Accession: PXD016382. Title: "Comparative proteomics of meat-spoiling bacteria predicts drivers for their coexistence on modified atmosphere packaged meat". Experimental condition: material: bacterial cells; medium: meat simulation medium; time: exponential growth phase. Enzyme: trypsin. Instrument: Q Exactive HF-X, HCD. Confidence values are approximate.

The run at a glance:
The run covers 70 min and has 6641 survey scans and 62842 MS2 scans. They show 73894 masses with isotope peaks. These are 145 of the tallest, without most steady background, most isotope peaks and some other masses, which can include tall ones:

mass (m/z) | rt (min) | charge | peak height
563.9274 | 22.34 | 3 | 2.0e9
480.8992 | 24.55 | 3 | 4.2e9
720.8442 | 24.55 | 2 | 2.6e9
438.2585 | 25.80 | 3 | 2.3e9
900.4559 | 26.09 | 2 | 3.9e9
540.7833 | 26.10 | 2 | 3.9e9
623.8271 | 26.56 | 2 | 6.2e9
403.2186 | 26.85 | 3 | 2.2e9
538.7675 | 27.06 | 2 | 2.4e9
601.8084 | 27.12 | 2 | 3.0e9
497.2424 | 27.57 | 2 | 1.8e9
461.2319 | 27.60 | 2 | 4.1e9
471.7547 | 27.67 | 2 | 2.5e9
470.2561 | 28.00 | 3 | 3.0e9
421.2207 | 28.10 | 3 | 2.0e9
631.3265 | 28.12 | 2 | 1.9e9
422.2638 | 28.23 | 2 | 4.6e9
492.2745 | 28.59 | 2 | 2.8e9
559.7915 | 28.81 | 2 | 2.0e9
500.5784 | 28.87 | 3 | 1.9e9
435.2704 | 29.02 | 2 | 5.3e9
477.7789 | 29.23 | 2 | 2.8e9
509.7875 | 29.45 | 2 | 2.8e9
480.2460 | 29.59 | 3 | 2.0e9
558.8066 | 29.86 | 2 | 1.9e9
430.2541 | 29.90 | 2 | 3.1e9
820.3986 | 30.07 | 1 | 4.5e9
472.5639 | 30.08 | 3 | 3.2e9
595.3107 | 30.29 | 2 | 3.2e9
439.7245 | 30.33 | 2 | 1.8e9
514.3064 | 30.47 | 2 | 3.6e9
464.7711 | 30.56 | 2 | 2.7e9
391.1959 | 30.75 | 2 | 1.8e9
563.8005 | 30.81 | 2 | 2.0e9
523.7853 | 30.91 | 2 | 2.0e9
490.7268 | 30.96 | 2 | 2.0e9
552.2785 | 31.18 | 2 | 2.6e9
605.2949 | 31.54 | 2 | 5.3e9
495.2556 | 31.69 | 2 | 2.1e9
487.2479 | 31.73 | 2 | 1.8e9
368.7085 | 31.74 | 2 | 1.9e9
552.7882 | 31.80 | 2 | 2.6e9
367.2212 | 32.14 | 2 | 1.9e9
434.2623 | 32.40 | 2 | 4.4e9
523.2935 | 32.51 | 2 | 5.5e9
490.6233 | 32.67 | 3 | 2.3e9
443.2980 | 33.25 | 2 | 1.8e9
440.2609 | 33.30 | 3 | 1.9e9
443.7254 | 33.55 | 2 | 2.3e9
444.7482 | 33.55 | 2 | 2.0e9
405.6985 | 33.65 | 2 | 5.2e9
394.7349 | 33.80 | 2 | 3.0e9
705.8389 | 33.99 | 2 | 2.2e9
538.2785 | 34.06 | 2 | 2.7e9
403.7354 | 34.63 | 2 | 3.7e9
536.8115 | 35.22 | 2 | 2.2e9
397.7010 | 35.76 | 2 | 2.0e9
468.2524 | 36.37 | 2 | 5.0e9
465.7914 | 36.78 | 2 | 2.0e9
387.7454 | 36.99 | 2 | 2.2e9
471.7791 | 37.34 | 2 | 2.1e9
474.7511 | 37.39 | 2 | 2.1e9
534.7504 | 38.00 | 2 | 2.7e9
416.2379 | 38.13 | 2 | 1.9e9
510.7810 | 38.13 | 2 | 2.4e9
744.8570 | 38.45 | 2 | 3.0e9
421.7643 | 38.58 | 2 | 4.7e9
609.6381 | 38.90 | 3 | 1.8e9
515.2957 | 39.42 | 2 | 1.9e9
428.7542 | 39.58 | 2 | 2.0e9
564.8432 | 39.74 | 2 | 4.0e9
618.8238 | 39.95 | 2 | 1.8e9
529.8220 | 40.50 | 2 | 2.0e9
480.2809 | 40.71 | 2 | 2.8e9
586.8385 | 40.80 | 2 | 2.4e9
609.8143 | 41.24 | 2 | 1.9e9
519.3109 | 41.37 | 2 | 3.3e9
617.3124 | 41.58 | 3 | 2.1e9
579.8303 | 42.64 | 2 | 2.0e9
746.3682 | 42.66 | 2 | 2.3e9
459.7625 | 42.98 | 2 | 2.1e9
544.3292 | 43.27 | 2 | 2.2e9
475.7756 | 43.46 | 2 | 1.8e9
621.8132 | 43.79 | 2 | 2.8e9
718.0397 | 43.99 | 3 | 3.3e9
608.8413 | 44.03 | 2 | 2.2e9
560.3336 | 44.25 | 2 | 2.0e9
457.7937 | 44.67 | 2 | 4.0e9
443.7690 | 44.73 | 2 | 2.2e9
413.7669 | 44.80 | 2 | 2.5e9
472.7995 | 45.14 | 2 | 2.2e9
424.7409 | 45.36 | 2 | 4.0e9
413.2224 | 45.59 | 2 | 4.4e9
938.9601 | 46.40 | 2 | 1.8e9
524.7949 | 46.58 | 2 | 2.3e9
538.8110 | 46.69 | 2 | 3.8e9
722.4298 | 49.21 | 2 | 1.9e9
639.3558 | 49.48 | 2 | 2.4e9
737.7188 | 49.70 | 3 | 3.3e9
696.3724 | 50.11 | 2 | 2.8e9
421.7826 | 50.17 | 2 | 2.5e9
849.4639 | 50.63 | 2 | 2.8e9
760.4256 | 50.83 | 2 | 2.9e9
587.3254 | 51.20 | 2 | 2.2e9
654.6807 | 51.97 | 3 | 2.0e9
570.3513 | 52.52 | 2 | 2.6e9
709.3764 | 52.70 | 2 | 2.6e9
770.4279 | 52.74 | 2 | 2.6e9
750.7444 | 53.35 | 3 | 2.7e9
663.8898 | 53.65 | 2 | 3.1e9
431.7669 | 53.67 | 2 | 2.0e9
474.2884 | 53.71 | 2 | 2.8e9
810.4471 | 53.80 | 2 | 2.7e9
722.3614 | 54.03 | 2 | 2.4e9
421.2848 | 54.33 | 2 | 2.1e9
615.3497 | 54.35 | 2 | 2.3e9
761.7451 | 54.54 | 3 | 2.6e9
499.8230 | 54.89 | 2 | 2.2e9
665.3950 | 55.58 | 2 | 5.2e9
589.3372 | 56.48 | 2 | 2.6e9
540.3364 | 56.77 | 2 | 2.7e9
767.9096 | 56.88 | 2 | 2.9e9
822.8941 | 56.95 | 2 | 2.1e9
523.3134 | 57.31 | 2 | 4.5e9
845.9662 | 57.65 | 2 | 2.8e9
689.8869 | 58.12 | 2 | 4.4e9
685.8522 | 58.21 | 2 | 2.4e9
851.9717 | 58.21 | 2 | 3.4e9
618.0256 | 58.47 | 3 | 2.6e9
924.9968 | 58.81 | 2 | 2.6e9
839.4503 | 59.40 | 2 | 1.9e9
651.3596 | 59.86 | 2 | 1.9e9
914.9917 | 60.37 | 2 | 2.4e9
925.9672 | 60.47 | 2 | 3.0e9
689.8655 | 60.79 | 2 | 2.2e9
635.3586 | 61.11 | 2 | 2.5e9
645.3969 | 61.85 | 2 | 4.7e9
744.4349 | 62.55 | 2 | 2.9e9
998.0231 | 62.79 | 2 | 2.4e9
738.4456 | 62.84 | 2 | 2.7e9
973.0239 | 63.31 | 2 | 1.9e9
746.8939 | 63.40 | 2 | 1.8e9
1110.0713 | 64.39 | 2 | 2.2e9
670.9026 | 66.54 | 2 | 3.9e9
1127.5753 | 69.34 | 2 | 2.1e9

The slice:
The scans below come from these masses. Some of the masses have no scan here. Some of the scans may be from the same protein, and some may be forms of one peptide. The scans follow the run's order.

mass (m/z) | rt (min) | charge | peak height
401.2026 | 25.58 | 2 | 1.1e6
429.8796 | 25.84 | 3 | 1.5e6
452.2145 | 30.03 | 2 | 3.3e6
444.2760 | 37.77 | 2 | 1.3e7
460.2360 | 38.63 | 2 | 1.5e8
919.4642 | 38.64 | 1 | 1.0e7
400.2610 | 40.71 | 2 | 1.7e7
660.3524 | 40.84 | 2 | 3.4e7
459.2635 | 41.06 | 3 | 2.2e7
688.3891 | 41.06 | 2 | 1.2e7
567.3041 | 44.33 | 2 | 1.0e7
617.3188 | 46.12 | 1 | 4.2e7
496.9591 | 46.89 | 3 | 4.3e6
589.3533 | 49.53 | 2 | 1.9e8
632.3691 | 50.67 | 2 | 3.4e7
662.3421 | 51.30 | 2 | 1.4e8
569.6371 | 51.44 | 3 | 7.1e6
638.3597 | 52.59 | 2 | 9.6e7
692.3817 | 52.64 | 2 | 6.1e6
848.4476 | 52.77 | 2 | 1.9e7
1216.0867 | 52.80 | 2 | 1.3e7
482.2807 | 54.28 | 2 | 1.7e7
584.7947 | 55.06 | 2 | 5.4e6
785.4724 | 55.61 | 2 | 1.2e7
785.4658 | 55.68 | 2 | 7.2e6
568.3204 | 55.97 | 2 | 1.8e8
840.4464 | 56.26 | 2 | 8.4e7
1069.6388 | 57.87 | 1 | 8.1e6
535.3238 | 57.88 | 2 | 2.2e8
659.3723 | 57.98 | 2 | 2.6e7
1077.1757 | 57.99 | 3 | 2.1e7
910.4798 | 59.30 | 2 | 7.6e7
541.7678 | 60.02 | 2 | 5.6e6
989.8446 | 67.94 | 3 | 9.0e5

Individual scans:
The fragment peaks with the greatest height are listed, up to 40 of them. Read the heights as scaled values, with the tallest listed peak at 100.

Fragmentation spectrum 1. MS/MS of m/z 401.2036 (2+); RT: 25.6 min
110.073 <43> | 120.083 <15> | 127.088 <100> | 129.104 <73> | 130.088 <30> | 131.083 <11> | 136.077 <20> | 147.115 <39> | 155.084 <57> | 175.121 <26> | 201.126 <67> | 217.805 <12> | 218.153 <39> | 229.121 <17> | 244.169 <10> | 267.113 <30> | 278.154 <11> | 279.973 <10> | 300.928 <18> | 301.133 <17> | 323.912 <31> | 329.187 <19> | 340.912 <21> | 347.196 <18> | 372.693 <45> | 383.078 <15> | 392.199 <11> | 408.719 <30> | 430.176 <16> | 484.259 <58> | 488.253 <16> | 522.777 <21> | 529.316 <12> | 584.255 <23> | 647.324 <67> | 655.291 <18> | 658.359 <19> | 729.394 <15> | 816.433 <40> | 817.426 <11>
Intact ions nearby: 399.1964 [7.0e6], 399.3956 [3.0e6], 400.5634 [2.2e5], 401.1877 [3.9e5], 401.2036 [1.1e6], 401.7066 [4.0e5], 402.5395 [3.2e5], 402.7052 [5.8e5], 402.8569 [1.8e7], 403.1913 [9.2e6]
Ion assignments: immonium H = 110.07; a2 = 127.09; y1-H2O = 129.10; y1-NH3 = 130.09; immonium Y = 136.08; y1 = 147.12; b2 = 155.08; y2-NH3 = 201.13; y2 = 218.15; internal-HE = 267.11; internal-YH = 301.13; y3-H2O = 329.19; y3 = 347.20; y6++ = 372.69; p-H2O++ = 392.20; internal-YHE = 430.18; y4 = 484.26; b5 = 584.26; y5 = 647.32; b6 = 655.29
Match: GPYHEAK [high, 99%]

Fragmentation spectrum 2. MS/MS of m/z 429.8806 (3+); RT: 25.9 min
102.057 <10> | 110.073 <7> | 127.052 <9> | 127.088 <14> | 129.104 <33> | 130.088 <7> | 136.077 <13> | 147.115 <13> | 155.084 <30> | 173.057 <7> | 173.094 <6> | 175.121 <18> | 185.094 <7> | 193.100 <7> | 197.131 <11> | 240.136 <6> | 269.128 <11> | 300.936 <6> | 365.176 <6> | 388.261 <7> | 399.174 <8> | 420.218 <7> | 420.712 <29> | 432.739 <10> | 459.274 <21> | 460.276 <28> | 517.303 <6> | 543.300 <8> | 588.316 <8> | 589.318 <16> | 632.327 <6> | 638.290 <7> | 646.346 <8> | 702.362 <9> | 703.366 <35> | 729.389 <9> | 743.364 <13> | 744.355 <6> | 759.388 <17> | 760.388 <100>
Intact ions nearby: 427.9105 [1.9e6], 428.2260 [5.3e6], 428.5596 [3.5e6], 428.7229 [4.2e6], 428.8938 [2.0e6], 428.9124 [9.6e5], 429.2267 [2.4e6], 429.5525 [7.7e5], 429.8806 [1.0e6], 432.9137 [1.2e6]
Ion assignments: a1 = 102.06; immonium H = 110.07; y1-NH3 = 130.09; immonium Y = 136.08; y1 = 147.12; y6 = 744.36
Match: ELN(+0.98)QGPYHEAK picked at isotope +1 [very low, 25%]; ELNQ(+0.98)GPYHEAK picked at isotope +1 [very low, 5%]; anything else [medium, 70%]

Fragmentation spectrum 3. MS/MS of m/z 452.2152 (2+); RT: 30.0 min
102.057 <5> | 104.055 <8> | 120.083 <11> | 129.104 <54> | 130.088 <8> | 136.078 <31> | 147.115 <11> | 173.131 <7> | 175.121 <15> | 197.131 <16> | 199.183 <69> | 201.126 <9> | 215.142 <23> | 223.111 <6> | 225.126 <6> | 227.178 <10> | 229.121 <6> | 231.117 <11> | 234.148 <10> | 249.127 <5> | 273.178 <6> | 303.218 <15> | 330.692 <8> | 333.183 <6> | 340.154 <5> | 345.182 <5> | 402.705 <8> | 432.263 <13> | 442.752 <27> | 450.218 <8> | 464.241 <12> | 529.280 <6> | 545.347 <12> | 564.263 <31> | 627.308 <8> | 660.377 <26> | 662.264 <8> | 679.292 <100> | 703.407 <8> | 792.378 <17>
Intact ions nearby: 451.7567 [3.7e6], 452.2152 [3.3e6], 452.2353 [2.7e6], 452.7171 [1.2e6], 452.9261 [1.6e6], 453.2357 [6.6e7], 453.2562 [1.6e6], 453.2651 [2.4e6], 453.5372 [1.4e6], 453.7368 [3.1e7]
Ion assignments: a1 = 102.06; immonium F = 120.08; y1-NH3 = 130.09; immonium Y = 136.08; y1 = 147.12; y2 = 234.15; a2 = 249.13; y3-H2O = 345.18; y4 = 464.24; y5 = 627.31
Match: EFYTESK [medium, 75%]; anything else [very low, 25%]

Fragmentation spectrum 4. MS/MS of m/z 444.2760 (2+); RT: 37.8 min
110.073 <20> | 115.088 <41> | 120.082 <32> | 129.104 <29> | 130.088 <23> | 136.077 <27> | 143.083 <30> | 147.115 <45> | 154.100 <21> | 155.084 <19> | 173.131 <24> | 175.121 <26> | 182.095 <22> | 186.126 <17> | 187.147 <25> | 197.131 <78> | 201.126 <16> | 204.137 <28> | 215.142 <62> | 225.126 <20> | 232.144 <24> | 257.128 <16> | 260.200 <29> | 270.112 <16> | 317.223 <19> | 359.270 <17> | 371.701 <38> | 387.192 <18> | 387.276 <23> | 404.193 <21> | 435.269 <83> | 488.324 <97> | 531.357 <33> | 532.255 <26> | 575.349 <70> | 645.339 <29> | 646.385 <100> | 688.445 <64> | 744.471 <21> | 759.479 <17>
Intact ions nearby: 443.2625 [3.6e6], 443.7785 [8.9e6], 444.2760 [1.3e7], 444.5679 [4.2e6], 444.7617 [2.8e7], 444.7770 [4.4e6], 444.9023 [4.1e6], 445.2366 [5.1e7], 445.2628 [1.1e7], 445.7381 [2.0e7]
Ion assignments: y1 = 175.12; b2-H2O = 182.10; b3-NH3 = 270.11; y3 = 387.28; p-H2O++ = 435.27; y4 = 488.32; y6 = 688.45; y7 = 759.48
Match: QASITIVR [high, 99%]
Likely co-fragmented peptide: AANVTLIGK/2 at m/z 443.78, with b2 = 143.08; y1 = 147.12; y2 = 204.14; b3 = 257.13; y3 = 317.22; y5 = 531.36; y7 = 744.47

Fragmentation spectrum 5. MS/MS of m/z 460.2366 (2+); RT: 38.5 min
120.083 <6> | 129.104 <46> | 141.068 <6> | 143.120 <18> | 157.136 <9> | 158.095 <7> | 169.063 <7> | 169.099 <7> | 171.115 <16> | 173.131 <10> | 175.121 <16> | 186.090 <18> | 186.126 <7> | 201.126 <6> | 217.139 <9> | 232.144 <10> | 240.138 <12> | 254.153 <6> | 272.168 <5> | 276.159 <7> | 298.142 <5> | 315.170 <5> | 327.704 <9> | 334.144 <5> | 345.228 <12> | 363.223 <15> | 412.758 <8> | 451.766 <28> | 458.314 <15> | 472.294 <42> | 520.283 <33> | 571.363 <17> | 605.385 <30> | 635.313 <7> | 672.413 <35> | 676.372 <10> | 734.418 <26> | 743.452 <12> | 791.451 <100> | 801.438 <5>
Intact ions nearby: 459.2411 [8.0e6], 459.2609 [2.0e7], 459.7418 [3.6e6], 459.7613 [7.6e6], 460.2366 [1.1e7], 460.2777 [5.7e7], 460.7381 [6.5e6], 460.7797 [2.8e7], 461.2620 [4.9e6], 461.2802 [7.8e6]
Ion assignments: immonium F = 120.08; a2 = 158.10; b2-NH3 = 169.06; b2 = 186.09; y2 = 276.16; y4 = 520.28; y5 = 635.31
Match: ANVDPFEK [fairly high, 90%]

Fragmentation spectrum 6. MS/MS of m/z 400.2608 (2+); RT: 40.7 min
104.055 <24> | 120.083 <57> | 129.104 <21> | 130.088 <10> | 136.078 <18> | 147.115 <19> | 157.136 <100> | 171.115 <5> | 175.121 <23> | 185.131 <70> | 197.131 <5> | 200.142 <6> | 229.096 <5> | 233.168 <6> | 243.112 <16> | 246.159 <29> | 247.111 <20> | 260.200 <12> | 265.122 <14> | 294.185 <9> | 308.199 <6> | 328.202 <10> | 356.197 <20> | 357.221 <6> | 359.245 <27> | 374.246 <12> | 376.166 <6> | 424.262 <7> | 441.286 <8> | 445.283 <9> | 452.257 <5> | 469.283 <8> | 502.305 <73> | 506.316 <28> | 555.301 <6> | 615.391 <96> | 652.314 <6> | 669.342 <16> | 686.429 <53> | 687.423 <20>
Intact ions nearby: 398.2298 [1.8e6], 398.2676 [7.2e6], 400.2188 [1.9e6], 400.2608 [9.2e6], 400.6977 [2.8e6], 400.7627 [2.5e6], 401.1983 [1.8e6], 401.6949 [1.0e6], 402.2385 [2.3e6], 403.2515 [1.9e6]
Ion assignments: y1-H2O = 129.10; y1-NH3 = 130.09; y1 = 147.12; a2 = 157.14; internal-LG = 171.12; b2 = 185.13; internal-GAN = 243.11; y2 = 260.20; y6++ = 308.20; internal-LGAN = 356.20; y3-NH3 = 357.22; y3 = 374.25; y4 = 445.28; y5 = 502.31; y6 = 615.39; y7 = 686.43
Match: LALGANLK [high, 99%]

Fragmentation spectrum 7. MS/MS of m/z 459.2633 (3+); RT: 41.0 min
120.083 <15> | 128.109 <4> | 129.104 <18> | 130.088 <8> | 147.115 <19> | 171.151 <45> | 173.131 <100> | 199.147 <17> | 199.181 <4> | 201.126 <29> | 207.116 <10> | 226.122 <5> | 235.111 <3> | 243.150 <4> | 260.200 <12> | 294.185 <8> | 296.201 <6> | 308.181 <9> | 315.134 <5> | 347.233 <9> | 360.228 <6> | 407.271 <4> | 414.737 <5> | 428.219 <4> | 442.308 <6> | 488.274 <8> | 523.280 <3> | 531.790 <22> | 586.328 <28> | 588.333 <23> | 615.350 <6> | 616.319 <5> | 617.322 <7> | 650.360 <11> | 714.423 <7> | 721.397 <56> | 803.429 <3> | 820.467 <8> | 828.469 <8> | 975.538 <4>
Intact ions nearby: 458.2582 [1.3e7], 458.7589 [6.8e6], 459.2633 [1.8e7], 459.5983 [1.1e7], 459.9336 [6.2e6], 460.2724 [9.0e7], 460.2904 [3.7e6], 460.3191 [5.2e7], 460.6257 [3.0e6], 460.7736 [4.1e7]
Ion assignments: immonium F = 120.08; y1-H2O = 129.10; y1-NH3 = 130.09; y1 = 147.12; a2 = 173.13; b2 = 201.13; internal-SF-CO = 207.12; internal-SF = 235.11; internal-NK = 243.15; b3-H2O = 296.20; y4 = 360.23; y8++ = 414.74; y9++ = 488.27; y10-NH3++ = 523.28; y10++ = 531.79; y6 = 586.33; y11++ = 588.33; y7 = 714.42; y8 = 828.47; y9 = 975.54
Match: SILSFNKPEGGVK [high, 99%]

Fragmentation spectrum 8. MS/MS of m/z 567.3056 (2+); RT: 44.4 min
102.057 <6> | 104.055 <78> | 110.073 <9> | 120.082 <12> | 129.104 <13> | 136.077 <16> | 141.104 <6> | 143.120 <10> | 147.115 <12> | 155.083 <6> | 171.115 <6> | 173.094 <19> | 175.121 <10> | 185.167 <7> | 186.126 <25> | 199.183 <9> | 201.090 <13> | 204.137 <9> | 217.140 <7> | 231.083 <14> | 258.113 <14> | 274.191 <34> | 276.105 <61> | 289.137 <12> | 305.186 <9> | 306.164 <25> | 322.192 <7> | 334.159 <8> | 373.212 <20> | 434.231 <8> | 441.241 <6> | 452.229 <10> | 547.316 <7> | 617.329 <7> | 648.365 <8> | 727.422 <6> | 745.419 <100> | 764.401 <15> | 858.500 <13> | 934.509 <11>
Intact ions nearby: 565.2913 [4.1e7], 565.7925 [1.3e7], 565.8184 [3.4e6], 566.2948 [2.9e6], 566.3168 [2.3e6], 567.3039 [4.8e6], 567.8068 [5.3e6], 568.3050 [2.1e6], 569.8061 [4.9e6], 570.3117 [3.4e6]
Ion assignments: immonium E = 102.06; immonium M = 104.06; y1-H2O = 129.10; y1 = 147.12; b3 = 276.11; y3 = 305.19; y7++ = 373.21; y4 = 434.23; internal-PTIE = 441.24; y5 = 547.32; y6 = 648.37; y7 = 745.42; y8 = 858.50
Match: SGMLPTIESAK [high, 99%]

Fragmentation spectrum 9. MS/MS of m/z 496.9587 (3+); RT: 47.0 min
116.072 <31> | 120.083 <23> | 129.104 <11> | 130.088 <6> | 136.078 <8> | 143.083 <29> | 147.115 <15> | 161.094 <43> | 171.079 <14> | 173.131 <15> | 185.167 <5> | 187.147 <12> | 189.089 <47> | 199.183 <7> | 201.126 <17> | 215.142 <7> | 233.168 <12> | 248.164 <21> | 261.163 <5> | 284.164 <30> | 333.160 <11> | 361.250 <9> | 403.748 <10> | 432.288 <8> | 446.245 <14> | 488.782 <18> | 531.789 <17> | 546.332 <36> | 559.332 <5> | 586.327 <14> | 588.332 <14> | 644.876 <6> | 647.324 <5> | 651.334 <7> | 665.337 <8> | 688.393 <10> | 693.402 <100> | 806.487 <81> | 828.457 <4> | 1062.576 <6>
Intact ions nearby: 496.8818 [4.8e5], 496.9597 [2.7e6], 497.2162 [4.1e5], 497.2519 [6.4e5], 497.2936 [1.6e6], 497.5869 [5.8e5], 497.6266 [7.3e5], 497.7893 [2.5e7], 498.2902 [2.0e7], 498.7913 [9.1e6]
Against scan 7, the neutral mass is about 113.09 Da heavier. Recurring here: that scan's y1, y6, y10++ and y11++.
Ion assignments: immonium F = 120.08; y1-H2O = 129.10; y1-NH3 = 130.09; y1 = 147.12; a2 = 173.13; b2 = 201.13; y10++ = 531.79; y6 = 586.33; y11++ = 588.33; y12++ = 644.88; y13++ = 688.39; y10 = 1062.58
Match: LSILSFNKPEGGVK [high, 99%]

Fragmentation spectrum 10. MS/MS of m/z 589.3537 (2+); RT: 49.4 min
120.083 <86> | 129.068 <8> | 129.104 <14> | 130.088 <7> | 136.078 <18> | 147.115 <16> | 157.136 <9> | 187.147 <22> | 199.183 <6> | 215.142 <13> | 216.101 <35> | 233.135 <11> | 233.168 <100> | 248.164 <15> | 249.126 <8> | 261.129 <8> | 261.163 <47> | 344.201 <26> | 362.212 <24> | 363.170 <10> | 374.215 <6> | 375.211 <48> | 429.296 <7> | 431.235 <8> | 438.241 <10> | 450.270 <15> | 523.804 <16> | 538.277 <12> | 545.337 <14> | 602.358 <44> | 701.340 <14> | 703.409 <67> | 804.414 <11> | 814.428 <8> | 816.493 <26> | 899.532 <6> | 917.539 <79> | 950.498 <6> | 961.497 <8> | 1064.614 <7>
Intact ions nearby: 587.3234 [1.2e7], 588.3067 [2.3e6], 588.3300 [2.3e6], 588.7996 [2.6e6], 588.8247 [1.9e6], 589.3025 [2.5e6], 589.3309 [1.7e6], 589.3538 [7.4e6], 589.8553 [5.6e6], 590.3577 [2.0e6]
Ion assignments: immonium F = 120.08; y1-H2O = 129.10; y1-NH3 = 130.09; y1 = 147.12; internal-TL-CO = 187.15; internal-TL = 215.14; a2 = 233.17; y2 = 248.16; internal-FT = 249.13; b2 = 261.16; b3-H2O = 344.20; b3 = 362.21; y9-H2O++ = 450.27; y10-H2O++ = 523.80; y5 = 545.34; y6 = 602.36; y7 = 703.41; y8 = 816.49; y9-H2O = 899.53; y9 = 917.54; y10 = 1064.61
Match: LFTLTGPTVTK [high, 99%]
Likely co-fragmented peptide: TNFIYYPMK/2 at m/z 588.80, with b2 = 216.10; b3 = 363.17; y3 = 375.21; y4 = 538.28; y5 = 701.34; y6 = 814.43; y7 = 961.50

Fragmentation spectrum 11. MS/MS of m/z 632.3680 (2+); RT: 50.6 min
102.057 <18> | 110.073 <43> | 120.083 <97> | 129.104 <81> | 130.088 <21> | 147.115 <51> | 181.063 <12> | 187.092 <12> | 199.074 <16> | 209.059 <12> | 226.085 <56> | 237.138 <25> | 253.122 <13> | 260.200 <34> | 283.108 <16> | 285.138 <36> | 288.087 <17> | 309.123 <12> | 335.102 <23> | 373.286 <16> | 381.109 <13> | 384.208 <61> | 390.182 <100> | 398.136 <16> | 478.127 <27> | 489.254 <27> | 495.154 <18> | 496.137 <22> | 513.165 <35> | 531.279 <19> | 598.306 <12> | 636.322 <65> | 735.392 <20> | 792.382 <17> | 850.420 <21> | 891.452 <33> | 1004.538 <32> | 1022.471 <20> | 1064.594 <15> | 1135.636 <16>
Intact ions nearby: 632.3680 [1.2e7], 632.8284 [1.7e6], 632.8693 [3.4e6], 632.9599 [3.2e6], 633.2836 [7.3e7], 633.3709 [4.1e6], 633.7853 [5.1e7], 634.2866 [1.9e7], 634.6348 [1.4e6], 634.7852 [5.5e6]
Ion assignments: immonium F = 120.08; y1-H2O = 129.10; y1-NH3 = 130.09; y1 = 147.12; y2 = 260.20; y3 = 373.29; b7 = 792.38; b8 = 891.45; b9 = 1004.54; y9 = 1064.59; y10 = 1135.64
Match: KAC(+57.02)FGDLVLIK [high, 99%]

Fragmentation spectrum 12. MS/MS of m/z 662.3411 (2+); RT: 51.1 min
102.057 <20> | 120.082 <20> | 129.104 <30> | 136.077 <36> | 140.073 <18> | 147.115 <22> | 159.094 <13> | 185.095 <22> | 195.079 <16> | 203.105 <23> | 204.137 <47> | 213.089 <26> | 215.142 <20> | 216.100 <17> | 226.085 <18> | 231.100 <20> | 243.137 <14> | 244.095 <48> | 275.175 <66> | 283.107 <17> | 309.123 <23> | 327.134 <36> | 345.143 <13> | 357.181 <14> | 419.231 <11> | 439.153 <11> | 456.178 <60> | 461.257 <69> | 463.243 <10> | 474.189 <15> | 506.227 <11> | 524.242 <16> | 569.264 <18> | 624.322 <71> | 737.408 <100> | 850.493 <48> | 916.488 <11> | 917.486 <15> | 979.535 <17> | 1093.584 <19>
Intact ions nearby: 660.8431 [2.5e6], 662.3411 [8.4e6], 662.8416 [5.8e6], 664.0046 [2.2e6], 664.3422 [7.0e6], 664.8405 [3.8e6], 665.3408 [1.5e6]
Ion assignments: a1 = 102.06; y1-H2O = 129.10; immonium Y = 136.08; y1 = 147.12; immonium W = 159.09; a2 = 203.11; y2 = 204.14; b2-H2O = 213.09; internal-EI-CO = 215.14; internal-TN = 216.10; internal-NE-H2O = 226.09; b2 = 231.10; internal-EI = 243.14; internal-NE = 244.10; y3 = 275.18; b3-H2O = 327.13; b3 = 345.14; internal-NEI = 357.18; b4-H2O = 456.18; y4 = 461.26; internal-LYW = 463.24; b4 = 474.19; b5-H2O = 569.26; y5 = 624.32; y6 = 737.41; y7 = 850.49; y8 = 979.54; y9 = 1093.58
Match: ETNEILYWAGK [high, 99%]

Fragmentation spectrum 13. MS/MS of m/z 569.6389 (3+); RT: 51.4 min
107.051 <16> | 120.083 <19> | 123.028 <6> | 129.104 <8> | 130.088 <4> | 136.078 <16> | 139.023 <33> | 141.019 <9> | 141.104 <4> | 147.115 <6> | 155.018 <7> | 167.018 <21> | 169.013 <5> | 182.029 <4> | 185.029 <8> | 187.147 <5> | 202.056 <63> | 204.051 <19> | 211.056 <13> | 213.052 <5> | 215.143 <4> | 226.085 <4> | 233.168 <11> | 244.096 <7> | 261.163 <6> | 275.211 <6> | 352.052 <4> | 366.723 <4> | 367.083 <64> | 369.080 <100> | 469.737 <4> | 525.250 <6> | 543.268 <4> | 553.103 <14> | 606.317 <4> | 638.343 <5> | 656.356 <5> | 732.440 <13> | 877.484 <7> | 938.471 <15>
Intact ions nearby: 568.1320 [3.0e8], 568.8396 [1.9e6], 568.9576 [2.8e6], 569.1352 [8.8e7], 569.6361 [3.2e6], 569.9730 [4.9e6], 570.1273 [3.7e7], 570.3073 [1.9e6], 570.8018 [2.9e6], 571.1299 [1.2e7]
Ion assignments: immonium F = 120.08; y1-H2O = 129.10; y1-NH3 = 130.09; a2 = 141.10; y1 = 147.12; y2 = 275.21; y8++ = 469.74; b5-H2O = 525.25; b5 = 543.27; y5 = 606.32; b6-H2O = 638.34; y8 = 938.47
Match: PASWTLIGFQDTDKK [fairly high, 90%]

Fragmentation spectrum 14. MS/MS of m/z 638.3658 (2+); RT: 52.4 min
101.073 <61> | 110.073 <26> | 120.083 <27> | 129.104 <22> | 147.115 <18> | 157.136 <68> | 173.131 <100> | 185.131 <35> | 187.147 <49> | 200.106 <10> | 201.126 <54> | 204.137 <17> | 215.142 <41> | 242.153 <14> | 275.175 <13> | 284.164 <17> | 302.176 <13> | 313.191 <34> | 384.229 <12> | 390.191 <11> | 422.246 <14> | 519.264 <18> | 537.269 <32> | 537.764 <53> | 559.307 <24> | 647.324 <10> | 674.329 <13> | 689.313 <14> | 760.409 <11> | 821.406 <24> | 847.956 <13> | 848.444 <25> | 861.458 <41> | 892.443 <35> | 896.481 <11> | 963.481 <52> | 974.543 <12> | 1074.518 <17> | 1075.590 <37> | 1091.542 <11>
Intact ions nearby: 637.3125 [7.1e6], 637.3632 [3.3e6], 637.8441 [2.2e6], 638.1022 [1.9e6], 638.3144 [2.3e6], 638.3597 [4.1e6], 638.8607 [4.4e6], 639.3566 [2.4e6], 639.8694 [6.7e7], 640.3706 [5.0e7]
Ion assignments: immonium Q = 101.07; y1-H2O = 129.10; y1 = 147.12; a2 = 173.13; b2 = 201.13; b3-H2O = 284.16; b3 = 302.18; y4 = 519.26; y5 = 647.32; y6 = 760.41; y7 = 861.46; y8 = 974.54; y9 = 1075.59
Match: TVTITLQWDAK [fairly high, 90%]

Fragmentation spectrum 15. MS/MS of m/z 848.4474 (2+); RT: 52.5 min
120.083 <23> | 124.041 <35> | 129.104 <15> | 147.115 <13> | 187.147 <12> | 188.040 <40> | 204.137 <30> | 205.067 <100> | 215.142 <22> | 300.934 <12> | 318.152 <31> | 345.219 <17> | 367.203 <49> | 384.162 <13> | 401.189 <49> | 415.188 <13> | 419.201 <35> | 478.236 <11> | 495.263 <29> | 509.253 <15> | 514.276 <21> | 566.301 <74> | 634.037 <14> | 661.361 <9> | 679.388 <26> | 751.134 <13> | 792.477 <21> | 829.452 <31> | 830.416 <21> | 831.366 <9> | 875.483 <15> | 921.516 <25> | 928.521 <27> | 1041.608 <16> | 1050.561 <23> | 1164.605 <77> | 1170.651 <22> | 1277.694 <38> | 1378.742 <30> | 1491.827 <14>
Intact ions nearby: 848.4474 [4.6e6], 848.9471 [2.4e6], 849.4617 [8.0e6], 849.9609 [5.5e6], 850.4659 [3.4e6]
Ion assignments: y1-H2O = 129.10; y1 = 147.12; internal-LT-CO = 187.15; y2 = 204.14; b2 = 205.07; internal-LT = 215.14; b3 = 318.15; y3 = 367.20; b4-H2O = 401.19; b4 = 419.20; y4-NH3 = 478.24; y4 = 495.26; b5-H2O = 514.28; y5 = 566.30; y6 = 679.39; y7 = 792.48; y8 = 921.52; y9 = 1050.56; y10 = 1164.61; y11 = 1277.69; y12 = 1378.74; y13 = 1491.83
Match: GM(+15.99)LTINEELIAQYGK [high, 99%]

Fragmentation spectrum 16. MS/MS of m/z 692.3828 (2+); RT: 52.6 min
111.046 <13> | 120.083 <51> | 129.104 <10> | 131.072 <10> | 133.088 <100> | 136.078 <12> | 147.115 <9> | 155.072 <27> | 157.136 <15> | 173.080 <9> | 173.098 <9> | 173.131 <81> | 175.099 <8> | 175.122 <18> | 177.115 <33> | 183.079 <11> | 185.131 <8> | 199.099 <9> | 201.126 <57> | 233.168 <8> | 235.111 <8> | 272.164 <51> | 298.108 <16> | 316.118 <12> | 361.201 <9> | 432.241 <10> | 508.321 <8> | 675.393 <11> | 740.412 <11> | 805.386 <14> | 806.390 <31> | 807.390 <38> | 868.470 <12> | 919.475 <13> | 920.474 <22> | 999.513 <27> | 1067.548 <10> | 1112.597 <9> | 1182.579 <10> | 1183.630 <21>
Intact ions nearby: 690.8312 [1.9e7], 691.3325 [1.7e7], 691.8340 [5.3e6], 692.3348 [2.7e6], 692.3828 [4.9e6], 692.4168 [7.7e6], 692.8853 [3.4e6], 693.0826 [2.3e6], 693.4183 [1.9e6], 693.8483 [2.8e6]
Ion assignments: y1-H2O = 129.10; immonium Y = 136.08; y1 = 147.12; a2 = 173.13; b2 = 201.13; b3 = 272.16; y4 = 508.32; y6 = 740.41; y7 = 868.47; y8 = 999.51; y9 = 1112.60; y10 = 1183.63
Match: TVAIMQTMYVVK [high, 99%]

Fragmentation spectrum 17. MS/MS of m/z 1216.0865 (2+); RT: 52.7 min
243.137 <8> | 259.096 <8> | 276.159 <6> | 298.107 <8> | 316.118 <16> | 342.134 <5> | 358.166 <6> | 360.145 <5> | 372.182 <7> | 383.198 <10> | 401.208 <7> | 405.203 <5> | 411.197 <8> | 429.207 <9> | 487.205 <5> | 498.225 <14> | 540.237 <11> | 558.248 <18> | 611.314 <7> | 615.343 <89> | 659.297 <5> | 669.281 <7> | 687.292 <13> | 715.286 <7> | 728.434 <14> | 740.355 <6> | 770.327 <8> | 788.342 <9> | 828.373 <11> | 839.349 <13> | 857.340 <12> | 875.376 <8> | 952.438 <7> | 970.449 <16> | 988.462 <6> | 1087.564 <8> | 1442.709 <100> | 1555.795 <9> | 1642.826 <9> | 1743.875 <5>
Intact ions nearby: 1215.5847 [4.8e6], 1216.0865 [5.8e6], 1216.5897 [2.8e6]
Ion assignments: internal-LE = 243.14; internal-EE = 259.10; y2 = 276.16; b3-H2O = 298.11; b3 = 316.12; internal-EET-H2O = 342.13; internal-DLE = 358.17; internal-EET = 360.15; internal-LEE = 372.18; a4 = 401.21; y3 = 405.20; b4-H2O = 411.20; b4 = 429.21; b5-H2O = 540.24; b5 = 558.25; y5 = 615.34; a6 = 659.30; b6-H2O = 669.28; b6 = 687.29; internal-PEETEE = 715.29; y6 = 728.43; b7-H2O = 770.33; b7 = 788.34; b8 = 875.38; b9-H2O = 970.45; b9 = 988.46; y9 = 1087.56; y12 = 1442.71; y13 = 1555.80; y14 = 1642.83; y15 = 1743.88
Match: EADLEETSLPEETEELPLEEK picked at isotope +1 [high, 99%]

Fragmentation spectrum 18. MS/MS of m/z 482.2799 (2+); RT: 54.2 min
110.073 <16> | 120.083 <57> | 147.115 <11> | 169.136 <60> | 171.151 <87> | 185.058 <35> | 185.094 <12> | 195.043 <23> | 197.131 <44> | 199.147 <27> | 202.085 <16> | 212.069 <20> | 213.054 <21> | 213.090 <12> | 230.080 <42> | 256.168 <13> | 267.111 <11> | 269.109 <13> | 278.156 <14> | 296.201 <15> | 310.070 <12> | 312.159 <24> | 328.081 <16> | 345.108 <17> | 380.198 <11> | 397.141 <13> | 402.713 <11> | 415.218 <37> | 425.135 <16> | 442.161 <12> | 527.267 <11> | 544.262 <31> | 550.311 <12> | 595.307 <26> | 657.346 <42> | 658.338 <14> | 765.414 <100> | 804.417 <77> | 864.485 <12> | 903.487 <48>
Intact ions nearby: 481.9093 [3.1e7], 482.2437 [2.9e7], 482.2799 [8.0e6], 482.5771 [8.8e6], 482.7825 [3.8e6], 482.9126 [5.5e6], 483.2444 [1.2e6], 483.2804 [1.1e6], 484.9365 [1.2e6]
Ion assignments: immonium F = 120.08; a2 = 171.15; b2 = 199.15; b3 = 256.17; y4 = 595.31; y6 = 765.41; y7 = 864.49
Match: VVGLWFSR [fairly high, 95%]

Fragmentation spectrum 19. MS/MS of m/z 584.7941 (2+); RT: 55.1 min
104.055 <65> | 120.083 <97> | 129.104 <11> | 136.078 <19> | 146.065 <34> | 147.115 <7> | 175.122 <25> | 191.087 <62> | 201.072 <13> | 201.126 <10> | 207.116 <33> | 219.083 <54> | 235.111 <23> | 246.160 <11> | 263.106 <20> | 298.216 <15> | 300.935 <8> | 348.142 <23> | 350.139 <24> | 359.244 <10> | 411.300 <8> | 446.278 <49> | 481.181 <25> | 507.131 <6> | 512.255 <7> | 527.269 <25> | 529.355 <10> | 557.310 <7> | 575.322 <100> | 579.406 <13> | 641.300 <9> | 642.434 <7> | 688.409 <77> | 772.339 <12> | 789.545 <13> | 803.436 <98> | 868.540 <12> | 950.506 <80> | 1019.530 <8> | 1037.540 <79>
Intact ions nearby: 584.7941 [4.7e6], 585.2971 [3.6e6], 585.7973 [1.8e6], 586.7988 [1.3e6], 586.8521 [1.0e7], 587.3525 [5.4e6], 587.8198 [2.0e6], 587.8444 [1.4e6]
Ion assignments: immonium M = 104.06; immonium F = 120.08; y1 = 175.12; a2 = 191.09; b2-H2O = 201.07; internal-SL = 201.13; internal-SF-CO = 207.12; b2 = 219.08; internal-SF = 235.11; y2 = 246.16; internal-FD = 263.11; b3-H2O = 348.14; internal-SFD = 350.14; y3 = 359.24; y4 = 446.28; b4 = 481.18; y5-H2O = 557.31; y5 = 575.32; y6 = 688.41; y7 = 803.44; y8 = 950.51; y9-H2O = 1019.53; y9 = 1037.54
Match: MSFDIESLAR [high, 99%]

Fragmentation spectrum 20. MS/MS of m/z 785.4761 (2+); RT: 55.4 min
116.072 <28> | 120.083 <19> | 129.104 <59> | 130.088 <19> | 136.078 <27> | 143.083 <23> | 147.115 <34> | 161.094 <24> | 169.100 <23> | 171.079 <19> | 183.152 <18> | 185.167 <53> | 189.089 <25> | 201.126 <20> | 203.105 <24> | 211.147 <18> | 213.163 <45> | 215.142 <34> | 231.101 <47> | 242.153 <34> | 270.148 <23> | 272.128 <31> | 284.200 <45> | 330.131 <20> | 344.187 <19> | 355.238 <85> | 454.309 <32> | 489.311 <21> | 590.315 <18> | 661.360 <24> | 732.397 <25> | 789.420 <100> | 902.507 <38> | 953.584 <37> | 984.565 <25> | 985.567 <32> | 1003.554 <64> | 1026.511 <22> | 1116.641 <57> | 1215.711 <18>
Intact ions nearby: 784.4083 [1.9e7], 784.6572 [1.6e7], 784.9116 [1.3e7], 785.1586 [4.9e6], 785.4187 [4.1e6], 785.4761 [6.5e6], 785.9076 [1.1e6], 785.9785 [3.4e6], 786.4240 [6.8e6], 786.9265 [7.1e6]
Ion assignments: y1-H2O = 129.10; y1-NH3 = 130.09; internal-AA = 143.08; y1 = 147.12; a2 = 185.17; b2 = 213.16; internal-LT = 215.14; internal-LQ = 242.15; b3 = 284.20; b4 = 355.24; b5 = 454.31; y4 = 489.31; y6 = 661.36; y7 = 732.40; y8 = 789.42; y9 = 902.51; y10 = 1003.55; y11 = 1116.64; y12 = 1215.71
Match: LVAAVLTIGAGDLQTK [high, 99%]

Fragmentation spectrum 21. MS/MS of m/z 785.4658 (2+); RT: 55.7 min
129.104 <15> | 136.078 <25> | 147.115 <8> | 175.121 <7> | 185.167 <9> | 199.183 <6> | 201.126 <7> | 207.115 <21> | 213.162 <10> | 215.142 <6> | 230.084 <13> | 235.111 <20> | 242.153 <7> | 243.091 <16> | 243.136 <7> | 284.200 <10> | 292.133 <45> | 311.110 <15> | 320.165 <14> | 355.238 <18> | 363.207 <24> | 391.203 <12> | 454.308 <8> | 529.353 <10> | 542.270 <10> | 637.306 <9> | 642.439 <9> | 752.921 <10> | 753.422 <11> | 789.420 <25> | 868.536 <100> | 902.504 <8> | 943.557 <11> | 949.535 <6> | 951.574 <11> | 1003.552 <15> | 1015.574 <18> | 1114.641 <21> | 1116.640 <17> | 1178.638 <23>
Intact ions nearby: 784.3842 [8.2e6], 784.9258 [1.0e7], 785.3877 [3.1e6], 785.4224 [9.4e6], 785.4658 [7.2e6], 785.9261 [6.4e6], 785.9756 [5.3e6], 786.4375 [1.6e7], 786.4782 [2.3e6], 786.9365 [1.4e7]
The same precursor as scan 20 and at about the same time. Recurring here: scan 20's b3, b4, b5, y1, y8, y9, y10 and y11.
Ion assignments: y1-H2O = 129.10; y1 = 147.12; a2 = 185.17; b2 = 213.16; internal-VAA = 242.15; b3 = 284.20; b4 = 355.24; b5 = 454.31; y8 = 789.42; y9 = 902.50; y10 = 1003.55; y11 = 1116.64
Match: LVAAVLTIGAGDLQTK [fairly high, 90%]

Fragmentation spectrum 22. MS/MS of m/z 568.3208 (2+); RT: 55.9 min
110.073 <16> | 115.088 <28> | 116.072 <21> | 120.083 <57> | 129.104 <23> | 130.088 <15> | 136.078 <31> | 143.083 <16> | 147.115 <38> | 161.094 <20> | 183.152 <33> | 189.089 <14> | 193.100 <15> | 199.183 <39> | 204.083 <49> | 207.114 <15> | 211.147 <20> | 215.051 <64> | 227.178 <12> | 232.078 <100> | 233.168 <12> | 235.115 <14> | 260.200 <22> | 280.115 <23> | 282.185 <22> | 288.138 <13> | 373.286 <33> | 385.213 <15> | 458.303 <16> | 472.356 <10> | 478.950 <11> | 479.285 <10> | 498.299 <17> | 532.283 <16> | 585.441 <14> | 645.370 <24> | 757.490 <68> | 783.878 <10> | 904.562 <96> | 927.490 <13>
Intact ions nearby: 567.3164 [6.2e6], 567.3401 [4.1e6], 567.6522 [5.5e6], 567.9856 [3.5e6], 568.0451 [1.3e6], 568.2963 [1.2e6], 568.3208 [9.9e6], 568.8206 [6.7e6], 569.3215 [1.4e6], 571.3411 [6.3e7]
Compared with scan 11, this peptide measures about 128.09 Da lighter. Recurring here: scan 11's y1, y2 and y3.
Ion assignments: immonium F = 120.08; y1-H2O = 129.10; y1-NH3 = 130.09; y1 = 147.12; internal-LI-CO = 199.18; a2 = 204.08; internal-LI = 227.18; b2 = 232.08; y2 = 260.20; y3 = 373.29; internal-GDLV = 385.21; y4 = 472.36; y5 = 585.44; y7 = 757.49; y8 = 904.56
Match: AC(+57.02)FGDLVLIK [high, 99%]

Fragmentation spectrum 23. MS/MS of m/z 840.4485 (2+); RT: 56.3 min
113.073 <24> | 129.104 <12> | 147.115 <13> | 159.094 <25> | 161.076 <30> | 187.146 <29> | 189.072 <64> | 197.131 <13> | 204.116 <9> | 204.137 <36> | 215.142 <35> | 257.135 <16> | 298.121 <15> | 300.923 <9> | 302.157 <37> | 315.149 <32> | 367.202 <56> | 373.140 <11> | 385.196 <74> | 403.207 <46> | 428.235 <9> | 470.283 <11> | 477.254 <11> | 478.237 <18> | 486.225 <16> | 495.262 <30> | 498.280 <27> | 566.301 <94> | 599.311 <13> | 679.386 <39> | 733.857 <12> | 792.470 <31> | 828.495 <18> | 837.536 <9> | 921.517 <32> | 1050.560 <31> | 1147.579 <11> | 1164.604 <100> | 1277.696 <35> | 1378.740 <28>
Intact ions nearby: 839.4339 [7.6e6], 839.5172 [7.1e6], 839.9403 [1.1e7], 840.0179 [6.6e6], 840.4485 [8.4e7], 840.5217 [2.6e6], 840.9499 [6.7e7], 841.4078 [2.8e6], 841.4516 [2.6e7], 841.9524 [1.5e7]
Against scan 15, this peptide measures about 16.00 Da lighter. Shared peaks include scan 15's y5, y6, y7, y8, y9, y10, y11 and y12. Moved by the same mass: scan 15's b2 to 189.07, b3 to 302.16, b4 to 403.21.
Ion assignments: y1-H2O = 129.10; y1 = 147.12; a2 = 161.08; internal-LT-CO = 187.15; b2 = 189.07; internal-LT-H2O = 197.13; y2 = 204.14; internal-LT = 215.14; b3 = 302.16; y3 = 367.20; internal-NEE = 373.14; b4-H2O = 385.20; b4 = 403.21; y4-H2O = 477.25; y4-NH3 = 478.24; internal-INEE = 486.23; y4 = 495.26; b5-H2O = 498.28; y5 = 566.30; y6 = 679.39; y7 = 792.47; y8 = 921.52; y9 = 1050.56; y10-NH3 = 1147.58; y10 = 1164.60; y11 = 1277.70; y12 = 1378.74
Match: GMLTINEELIAQYGK [high, 99%]

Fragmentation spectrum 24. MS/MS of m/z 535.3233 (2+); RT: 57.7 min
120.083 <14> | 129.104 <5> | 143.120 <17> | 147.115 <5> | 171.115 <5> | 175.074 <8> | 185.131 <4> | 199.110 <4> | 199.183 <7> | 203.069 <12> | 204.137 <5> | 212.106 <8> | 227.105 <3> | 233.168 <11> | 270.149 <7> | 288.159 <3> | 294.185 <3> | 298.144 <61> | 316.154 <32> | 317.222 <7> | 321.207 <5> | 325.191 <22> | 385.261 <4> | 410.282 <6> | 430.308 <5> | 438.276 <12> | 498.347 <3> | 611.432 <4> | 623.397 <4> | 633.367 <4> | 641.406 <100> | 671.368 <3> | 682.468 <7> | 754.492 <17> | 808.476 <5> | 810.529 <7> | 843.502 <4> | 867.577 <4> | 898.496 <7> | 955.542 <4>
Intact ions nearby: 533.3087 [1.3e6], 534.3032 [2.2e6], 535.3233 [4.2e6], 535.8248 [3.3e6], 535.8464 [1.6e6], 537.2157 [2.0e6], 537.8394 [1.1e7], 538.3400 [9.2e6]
Ion assignments: y1-H2O = 129.10; internal-LG-CO = 143.12; y1 = 147.12; internal-LG = 171.12; a2 = 175.07; b2 = 203.07; y2 = 204.14; internal-PN = 212.11; a3 = 288.16; b3-H2O = 298.14; b3 = 316.15; y3 = 317.22; y6++ = 321.21; internal-IPN = 325.19; y4 = 430.31; internal-LIPN = 438.28; y6 = 641.41; y7 = 754.49; y8 = 867.58
Match: DSLIPNLLGK [high, 99%]
Likely co-fragmented peptide: LFQAILPIR/2 at m/z 535.85, with y3 = 385.26; y4 = 498.35; y5 = 611.43; y6 = 682.47; y7 = 810.53

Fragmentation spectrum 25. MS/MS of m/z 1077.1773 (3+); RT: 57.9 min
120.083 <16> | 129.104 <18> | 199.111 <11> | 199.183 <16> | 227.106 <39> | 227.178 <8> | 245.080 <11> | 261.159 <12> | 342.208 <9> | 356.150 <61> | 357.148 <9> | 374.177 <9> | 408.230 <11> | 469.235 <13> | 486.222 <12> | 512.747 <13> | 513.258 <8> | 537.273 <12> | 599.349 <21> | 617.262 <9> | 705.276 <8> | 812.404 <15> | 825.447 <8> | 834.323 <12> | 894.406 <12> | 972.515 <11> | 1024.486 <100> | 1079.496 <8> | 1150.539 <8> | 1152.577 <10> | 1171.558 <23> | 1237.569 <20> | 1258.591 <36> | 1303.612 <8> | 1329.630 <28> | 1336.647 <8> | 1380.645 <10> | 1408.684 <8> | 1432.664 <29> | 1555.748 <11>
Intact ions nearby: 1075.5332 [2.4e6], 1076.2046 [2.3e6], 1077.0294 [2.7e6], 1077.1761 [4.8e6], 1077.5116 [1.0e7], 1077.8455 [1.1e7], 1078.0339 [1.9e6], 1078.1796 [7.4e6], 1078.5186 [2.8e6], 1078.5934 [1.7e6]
Ion assignments: immonium F = 120.08; y1-H2O = 129.10; internal-EP-CO = 199.11; internal-II-CO = 199.18; internal-EP = 227.11; internal-II = 227.18; internal-DE = 245.08; y2 = 261.16; internal-IID = 342.21; internal-EPE = 356.15; internal-PEF = 374.18; y3 = 408.23; internal-PEEI = 469.24; y8++ = 512.75; y4 = 537.27; b5 = 599.35; internal-PDFQE = 617.26; y6 = 812.40; b7 = 825.45; b15++ = 894.41; b8 = 972.52; y8 = 1024.49; y9 = 1171.56; y10 = 1258.59; b11 = 1303.61; y11 = 1329.63; b12 = 1432.66
Match: KIIDEPEFSEDEPEEIASFPDFQEFNK [high, 99%]

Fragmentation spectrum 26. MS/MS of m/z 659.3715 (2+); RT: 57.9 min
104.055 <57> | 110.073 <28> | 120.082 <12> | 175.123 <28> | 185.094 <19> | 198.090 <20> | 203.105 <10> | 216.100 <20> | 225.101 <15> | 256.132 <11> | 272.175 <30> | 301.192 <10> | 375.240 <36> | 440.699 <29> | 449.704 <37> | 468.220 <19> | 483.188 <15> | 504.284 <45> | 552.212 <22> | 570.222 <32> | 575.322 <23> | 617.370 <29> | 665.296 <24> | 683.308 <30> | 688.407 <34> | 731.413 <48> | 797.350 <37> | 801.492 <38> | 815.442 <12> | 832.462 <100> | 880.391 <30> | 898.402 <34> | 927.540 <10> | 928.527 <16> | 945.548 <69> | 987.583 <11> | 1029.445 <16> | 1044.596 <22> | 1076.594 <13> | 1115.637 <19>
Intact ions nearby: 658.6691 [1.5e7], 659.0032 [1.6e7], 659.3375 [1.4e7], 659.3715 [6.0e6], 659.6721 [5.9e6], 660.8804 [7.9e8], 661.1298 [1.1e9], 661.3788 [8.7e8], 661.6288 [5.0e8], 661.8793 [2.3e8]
Ion assignments: y1 = 175.12; b2-H2O = 185.09; b2 = 203.11; b3-H2O = 256.13; y5 = 575.32; y6 = 688.41; y7 = 801.49; y8 = 987.58; y9 = 1044.60; y10 = 1115.64
Match: TTAGWLITELGR [fairly high, 90%]

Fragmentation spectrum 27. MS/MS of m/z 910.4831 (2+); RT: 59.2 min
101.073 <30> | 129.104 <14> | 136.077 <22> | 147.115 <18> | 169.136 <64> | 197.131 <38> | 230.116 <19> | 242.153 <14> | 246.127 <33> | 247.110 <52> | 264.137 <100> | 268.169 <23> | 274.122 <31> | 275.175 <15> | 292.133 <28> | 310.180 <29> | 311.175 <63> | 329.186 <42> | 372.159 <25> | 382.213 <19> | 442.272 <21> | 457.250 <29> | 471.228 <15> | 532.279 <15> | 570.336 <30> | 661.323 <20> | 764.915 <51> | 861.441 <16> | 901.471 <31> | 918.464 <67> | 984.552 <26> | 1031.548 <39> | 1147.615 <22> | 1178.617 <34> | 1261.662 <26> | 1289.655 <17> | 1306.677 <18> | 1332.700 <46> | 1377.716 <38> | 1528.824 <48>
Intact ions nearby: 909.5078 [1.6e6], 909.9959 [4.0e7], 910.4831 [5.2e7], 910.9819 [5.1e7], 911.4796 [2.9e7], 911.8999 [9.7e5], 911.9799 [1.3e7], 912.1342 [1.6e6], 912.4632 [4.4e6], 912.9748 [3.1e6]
Ion assignments: a1 = 101.07; y1-H2O = 129.10; immonium Y = 136.08; y1 = 147.12; internal-PV-CO = 169.14; internal-PV = 197.13; a2 = 264.14; internal-PVA = 268.17; b2-H2O = 274.12; b2 = 292.13; y2 = 310.18; b3-NH3 = 372.16; internal-PVAN = 382.21; y3 = 457.25; b4-NH3 = 471.23; y4 = 570.34; y13++ = 764.92; p-H2O++ = 901.47; y8 = 984.55; y9 = 1147.62; y10 = 1261.66; y11 = 1332.70; y13 = 1528.82
Match: QYPVANYSDLVLFYK [high, 99%]
Likely co-fragmented peptide: VTQIAQFLGTVEEQAGK/2 at m/z 909.99, with y3 = 275.18; b3 = 329.19; b4 = 442.27; y5 = 532.28; y6 = 661.32; y8 = 861.44; y9 = 918.46; y10 = 1031.55; y11 = 1178.62; y12 = 1306.68; y13 = 1377.72

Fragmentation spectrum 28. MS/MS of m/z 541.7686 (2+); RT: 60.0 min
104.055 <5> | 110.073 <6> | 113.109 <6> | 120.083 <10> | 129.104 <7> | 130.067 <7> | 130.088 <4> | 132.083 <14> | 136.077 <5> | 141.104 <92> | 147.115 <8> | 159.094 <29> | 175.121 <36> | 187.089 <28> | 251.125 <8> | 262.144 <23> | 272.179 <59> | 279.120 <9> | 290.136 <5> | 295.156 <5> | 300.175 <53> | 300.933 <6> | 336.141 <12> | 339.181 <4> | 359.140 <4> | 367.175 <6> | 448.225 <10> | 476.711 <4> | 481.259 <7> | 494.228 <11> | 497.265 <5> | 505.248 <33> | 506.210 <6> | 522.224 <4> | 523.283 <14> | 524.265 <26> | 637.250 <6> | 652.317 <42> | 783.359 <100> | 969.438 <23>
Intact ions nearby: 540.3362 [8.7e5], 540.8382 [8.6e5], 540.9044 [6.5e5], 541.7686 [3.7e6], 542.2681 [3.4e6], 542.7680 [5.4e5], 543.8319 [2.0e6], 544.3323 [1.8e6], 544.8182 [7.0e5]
Ion assignments: immonium M = 104.06; immonium F = 120.08; y1-H2O = 129.10; y1-NH3 = 130.09; y1 = 147.12; immonium W = 159.09; internal-MF-CO = 251.13; y2 = 262.14; a2 = 272.18; internal-MF = 279.12; b2 = 300.18; internal-MFG = 336.14; internal-GWD = 359.14; y3 = 448.23; y7-NH3++ = 476.71; y4 = 505.25; internal-FGWD = 506.21; internal-WMFG = 522.22; y5 = 652.32; y6 = 783.36; y7 = 969.44
Match: LWMFGWDK [high, 99%]

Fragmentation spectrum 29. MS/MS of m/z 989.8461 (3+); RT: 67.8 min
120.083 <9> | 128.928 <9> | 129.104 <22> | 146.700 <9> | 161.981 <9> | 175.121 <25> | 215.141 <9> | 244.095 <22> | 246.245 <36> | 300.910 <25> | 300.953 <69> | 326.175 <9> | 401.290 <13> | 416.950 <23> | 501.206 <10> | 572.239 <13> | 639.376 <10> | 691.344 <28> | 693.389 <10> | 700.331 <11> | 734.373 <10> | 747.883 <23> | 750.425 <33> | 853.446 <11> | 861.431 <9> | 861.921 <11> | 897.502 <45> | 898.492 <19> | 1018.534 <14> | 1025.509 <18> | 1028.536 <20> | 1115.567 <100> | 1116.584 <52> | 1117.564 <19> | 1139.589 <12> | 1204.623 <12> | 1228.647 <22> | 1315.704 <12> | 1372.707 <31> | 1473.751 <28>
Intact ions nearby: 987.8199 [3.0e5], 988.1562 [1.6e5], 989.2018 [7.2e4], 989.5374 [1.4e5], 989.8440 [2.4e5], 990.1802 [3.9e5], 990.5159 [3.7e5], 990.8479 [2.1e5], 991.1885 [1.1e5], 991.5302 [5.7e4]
Ion assignments: immonium F = 120.08; y1 = 175.12; internal-LT = 215.14; b2 = 244.10; internal-PID = 326.18; y3 = 401.29; b4 = 501.21; b5 = 572.24; b12++ = 691.34; y5 = 693.39; b6 = 700.33; b13++ = 747.88; y6 = 750.43; b16-H2O++ = 861.43; b16-NH3++ = 861.92; y7 = 897.50; b9 = 1025.51; y8 = 1028.54; y9 = 1115.57; y10 = 1228.65; y11 = 1315.70; y12 = 1372.71; y13 = 1473.75
Match: NEEQAKPIDLENLTGSISMFGYELIR [high, 99%]

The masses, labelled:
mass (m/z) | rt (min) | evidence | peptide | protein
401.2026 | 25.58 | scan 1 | GPYHEAK | Cytochrome ubiquinol oxidase subunit I (A0AAW9JXV2)
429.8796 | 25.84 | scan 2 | ELN(+0.98)QGPYHEAK picked at isotope +1 (only a guess) | Cytochrome ubiquinol oxidase subunit I (A0AAW9JXV2), if the peptide is right
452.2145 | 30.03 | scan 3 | EFYTESK (uncertain) | ybbM, if the peptide is right
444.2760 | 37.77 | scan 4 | QASITIVR | ybbM
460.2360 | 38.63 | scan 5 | ANVDPFEK | Cytochrome ubiquinol oxidase subunit I (A0AAW9JXV2)
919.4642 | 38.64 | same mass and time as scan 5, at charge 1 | ANVDPFEK | Cytochrome ubiquinol oxidase subunit I (A0AAW9JXV2)
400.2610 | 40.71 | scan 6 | LALGANLK | ybbM
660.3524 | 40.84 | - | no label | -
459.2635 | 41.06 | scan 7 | SILSFNKPEGGVK | Cytochrome ubiquinol oxidase subunit I (A0AAW9JXV2)
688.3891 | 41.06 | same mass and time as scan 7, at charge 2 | SILSFNKPEGGVK | Cytochrome ubiquinol oxidase subunit I (A0AAW9JXV2)
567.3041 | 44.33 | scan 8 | SGMLPTIESAK | ybbM
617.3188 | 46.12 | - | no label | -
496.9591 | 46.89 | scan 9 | LSILSFNKPEGGVK | Cytochrome ubiquinol oxidase subunit I (A0AAW9JXV2)
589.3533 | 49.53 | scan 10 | LFTLTGPTVTK | YslB family protein (A0AAW9JXZ5)
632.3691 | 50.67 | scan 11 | KAC(+57.02)FGDLVLIK | YslB family protein (A0AAW9JXZ5)
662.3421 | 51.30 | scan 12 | ETNEILYWAGK | YslB family protein (A0AAW9JXZ5)
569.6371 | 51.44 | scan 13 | PASWTLIGFQDTDKK | Cytochrome ubiquinol oxidase subunit I (A0AAW9JXV2)
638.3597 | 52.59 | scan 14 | TVTITLQWDAK | YslB family protein (A0AAW9JXZ5)
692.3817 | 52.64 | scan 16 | TVAIMQTMYVVK | Cytochrome ubiquinol oxidase subunit I (A0AAW9JXV2)
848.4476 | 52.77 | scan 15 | GM(+15.99)LTINEELIAQYGK | Cytochrome ubiquinol oxidase subunit I (A0AAW9JXV2)
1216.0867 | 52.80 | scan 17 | EADLEETSLPEETEELPLEEK picked at isotope +1 | YslB family protein (A0AAW9JXZ5)
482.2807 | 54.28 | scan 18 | VVGLWFSR | Cytochrome ubiquinol oxidase subunit I (A0AAW9JXV2)
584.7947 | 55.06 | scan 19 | MSFDIESLAR | Cytochrome ubiquinol oxidase subunit I (A0AAW9JXV2)
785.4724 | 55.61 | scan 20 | LVAAVLTIGAGDLQTK | Cytochrome ubiquinol oxidase subunit I (A0AAW9JXV2)
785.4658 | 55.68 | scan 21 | LVAAVLTIGAGDLQTK | Cytochrome ubiquinol oxidase subunit I (A0AAW9JXV2)
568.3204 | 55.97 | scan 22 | AC(+57.02)FGDLVLIK | YslB family protein (A0AAW9JXZ5)
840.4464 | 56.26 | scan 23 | GMLTINEELIAQYGK | Cytochrome ubiquinol oxidase subunit I (A0AAW9JXV2)
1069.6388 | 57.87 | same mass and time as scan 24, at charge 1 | DSLIPNLLGK | YslB family protein (A0AAW9JXZ5)
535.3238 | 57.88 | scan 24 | DSLIPNLLGK | YslB family protein (A0AAW9JXZ5)
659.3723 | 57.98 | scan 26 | TTAGWLITELGR | Cytochrome ubiquinol oxidase subunit I (A0AAW9JXV2)
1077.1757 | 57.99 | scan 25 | KIIDEPEFSEDEPEEIASFPDFQEFNK | YslB family protein (A0AAW9JXZ5)
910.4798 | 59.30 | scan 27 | QYPVANYSDLVLFYK | YslB family protein (A0AAW9JXZ5)
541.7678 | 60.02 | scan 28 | LWMFGWDK | Cytochrome ubiquinol oxidase subunit I (A0AAW9JXV2)
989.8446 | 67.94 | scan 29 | NEEQAKPIDLENLTGSISMFGYELIR | YslB family protein (A0AAW9JXZ5)

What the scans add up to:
- Scans 1, 5, 7, 9, 13, 15, 16, 18, 19, 20, 21, 23, 26 and 28: 12 peptides of Cytochrome ubiquinol oxidase subunit I (RAK27_00755, A0AAW9JXV2). These scans cover residues 1-10, 33-44, 114-121, 227-242, 265-279, 291-319, 348-355, 381-392, 445-451 and 459-466 of its 470 residues. Scan 2 may belong here too.
- Scans 4, 6 and 8: 3 peptides of Putative permease of an ABC transporter (ybbM, A0A0R2KLN3). These scans cover residues 159-174 and 179-189 of its 252 residues. Scan 3 may belong here too.
- Scans 10, 11, 12, 14, 17, 22, 24, 25, 27 and 29: 10 peptides of YslB family protein (RAK27_06865, A0AAW9JXZ5). These scans cover residues 3-49, 54-79, 86-96, 136-146, 182-208 and 226-246 of its 354 residues.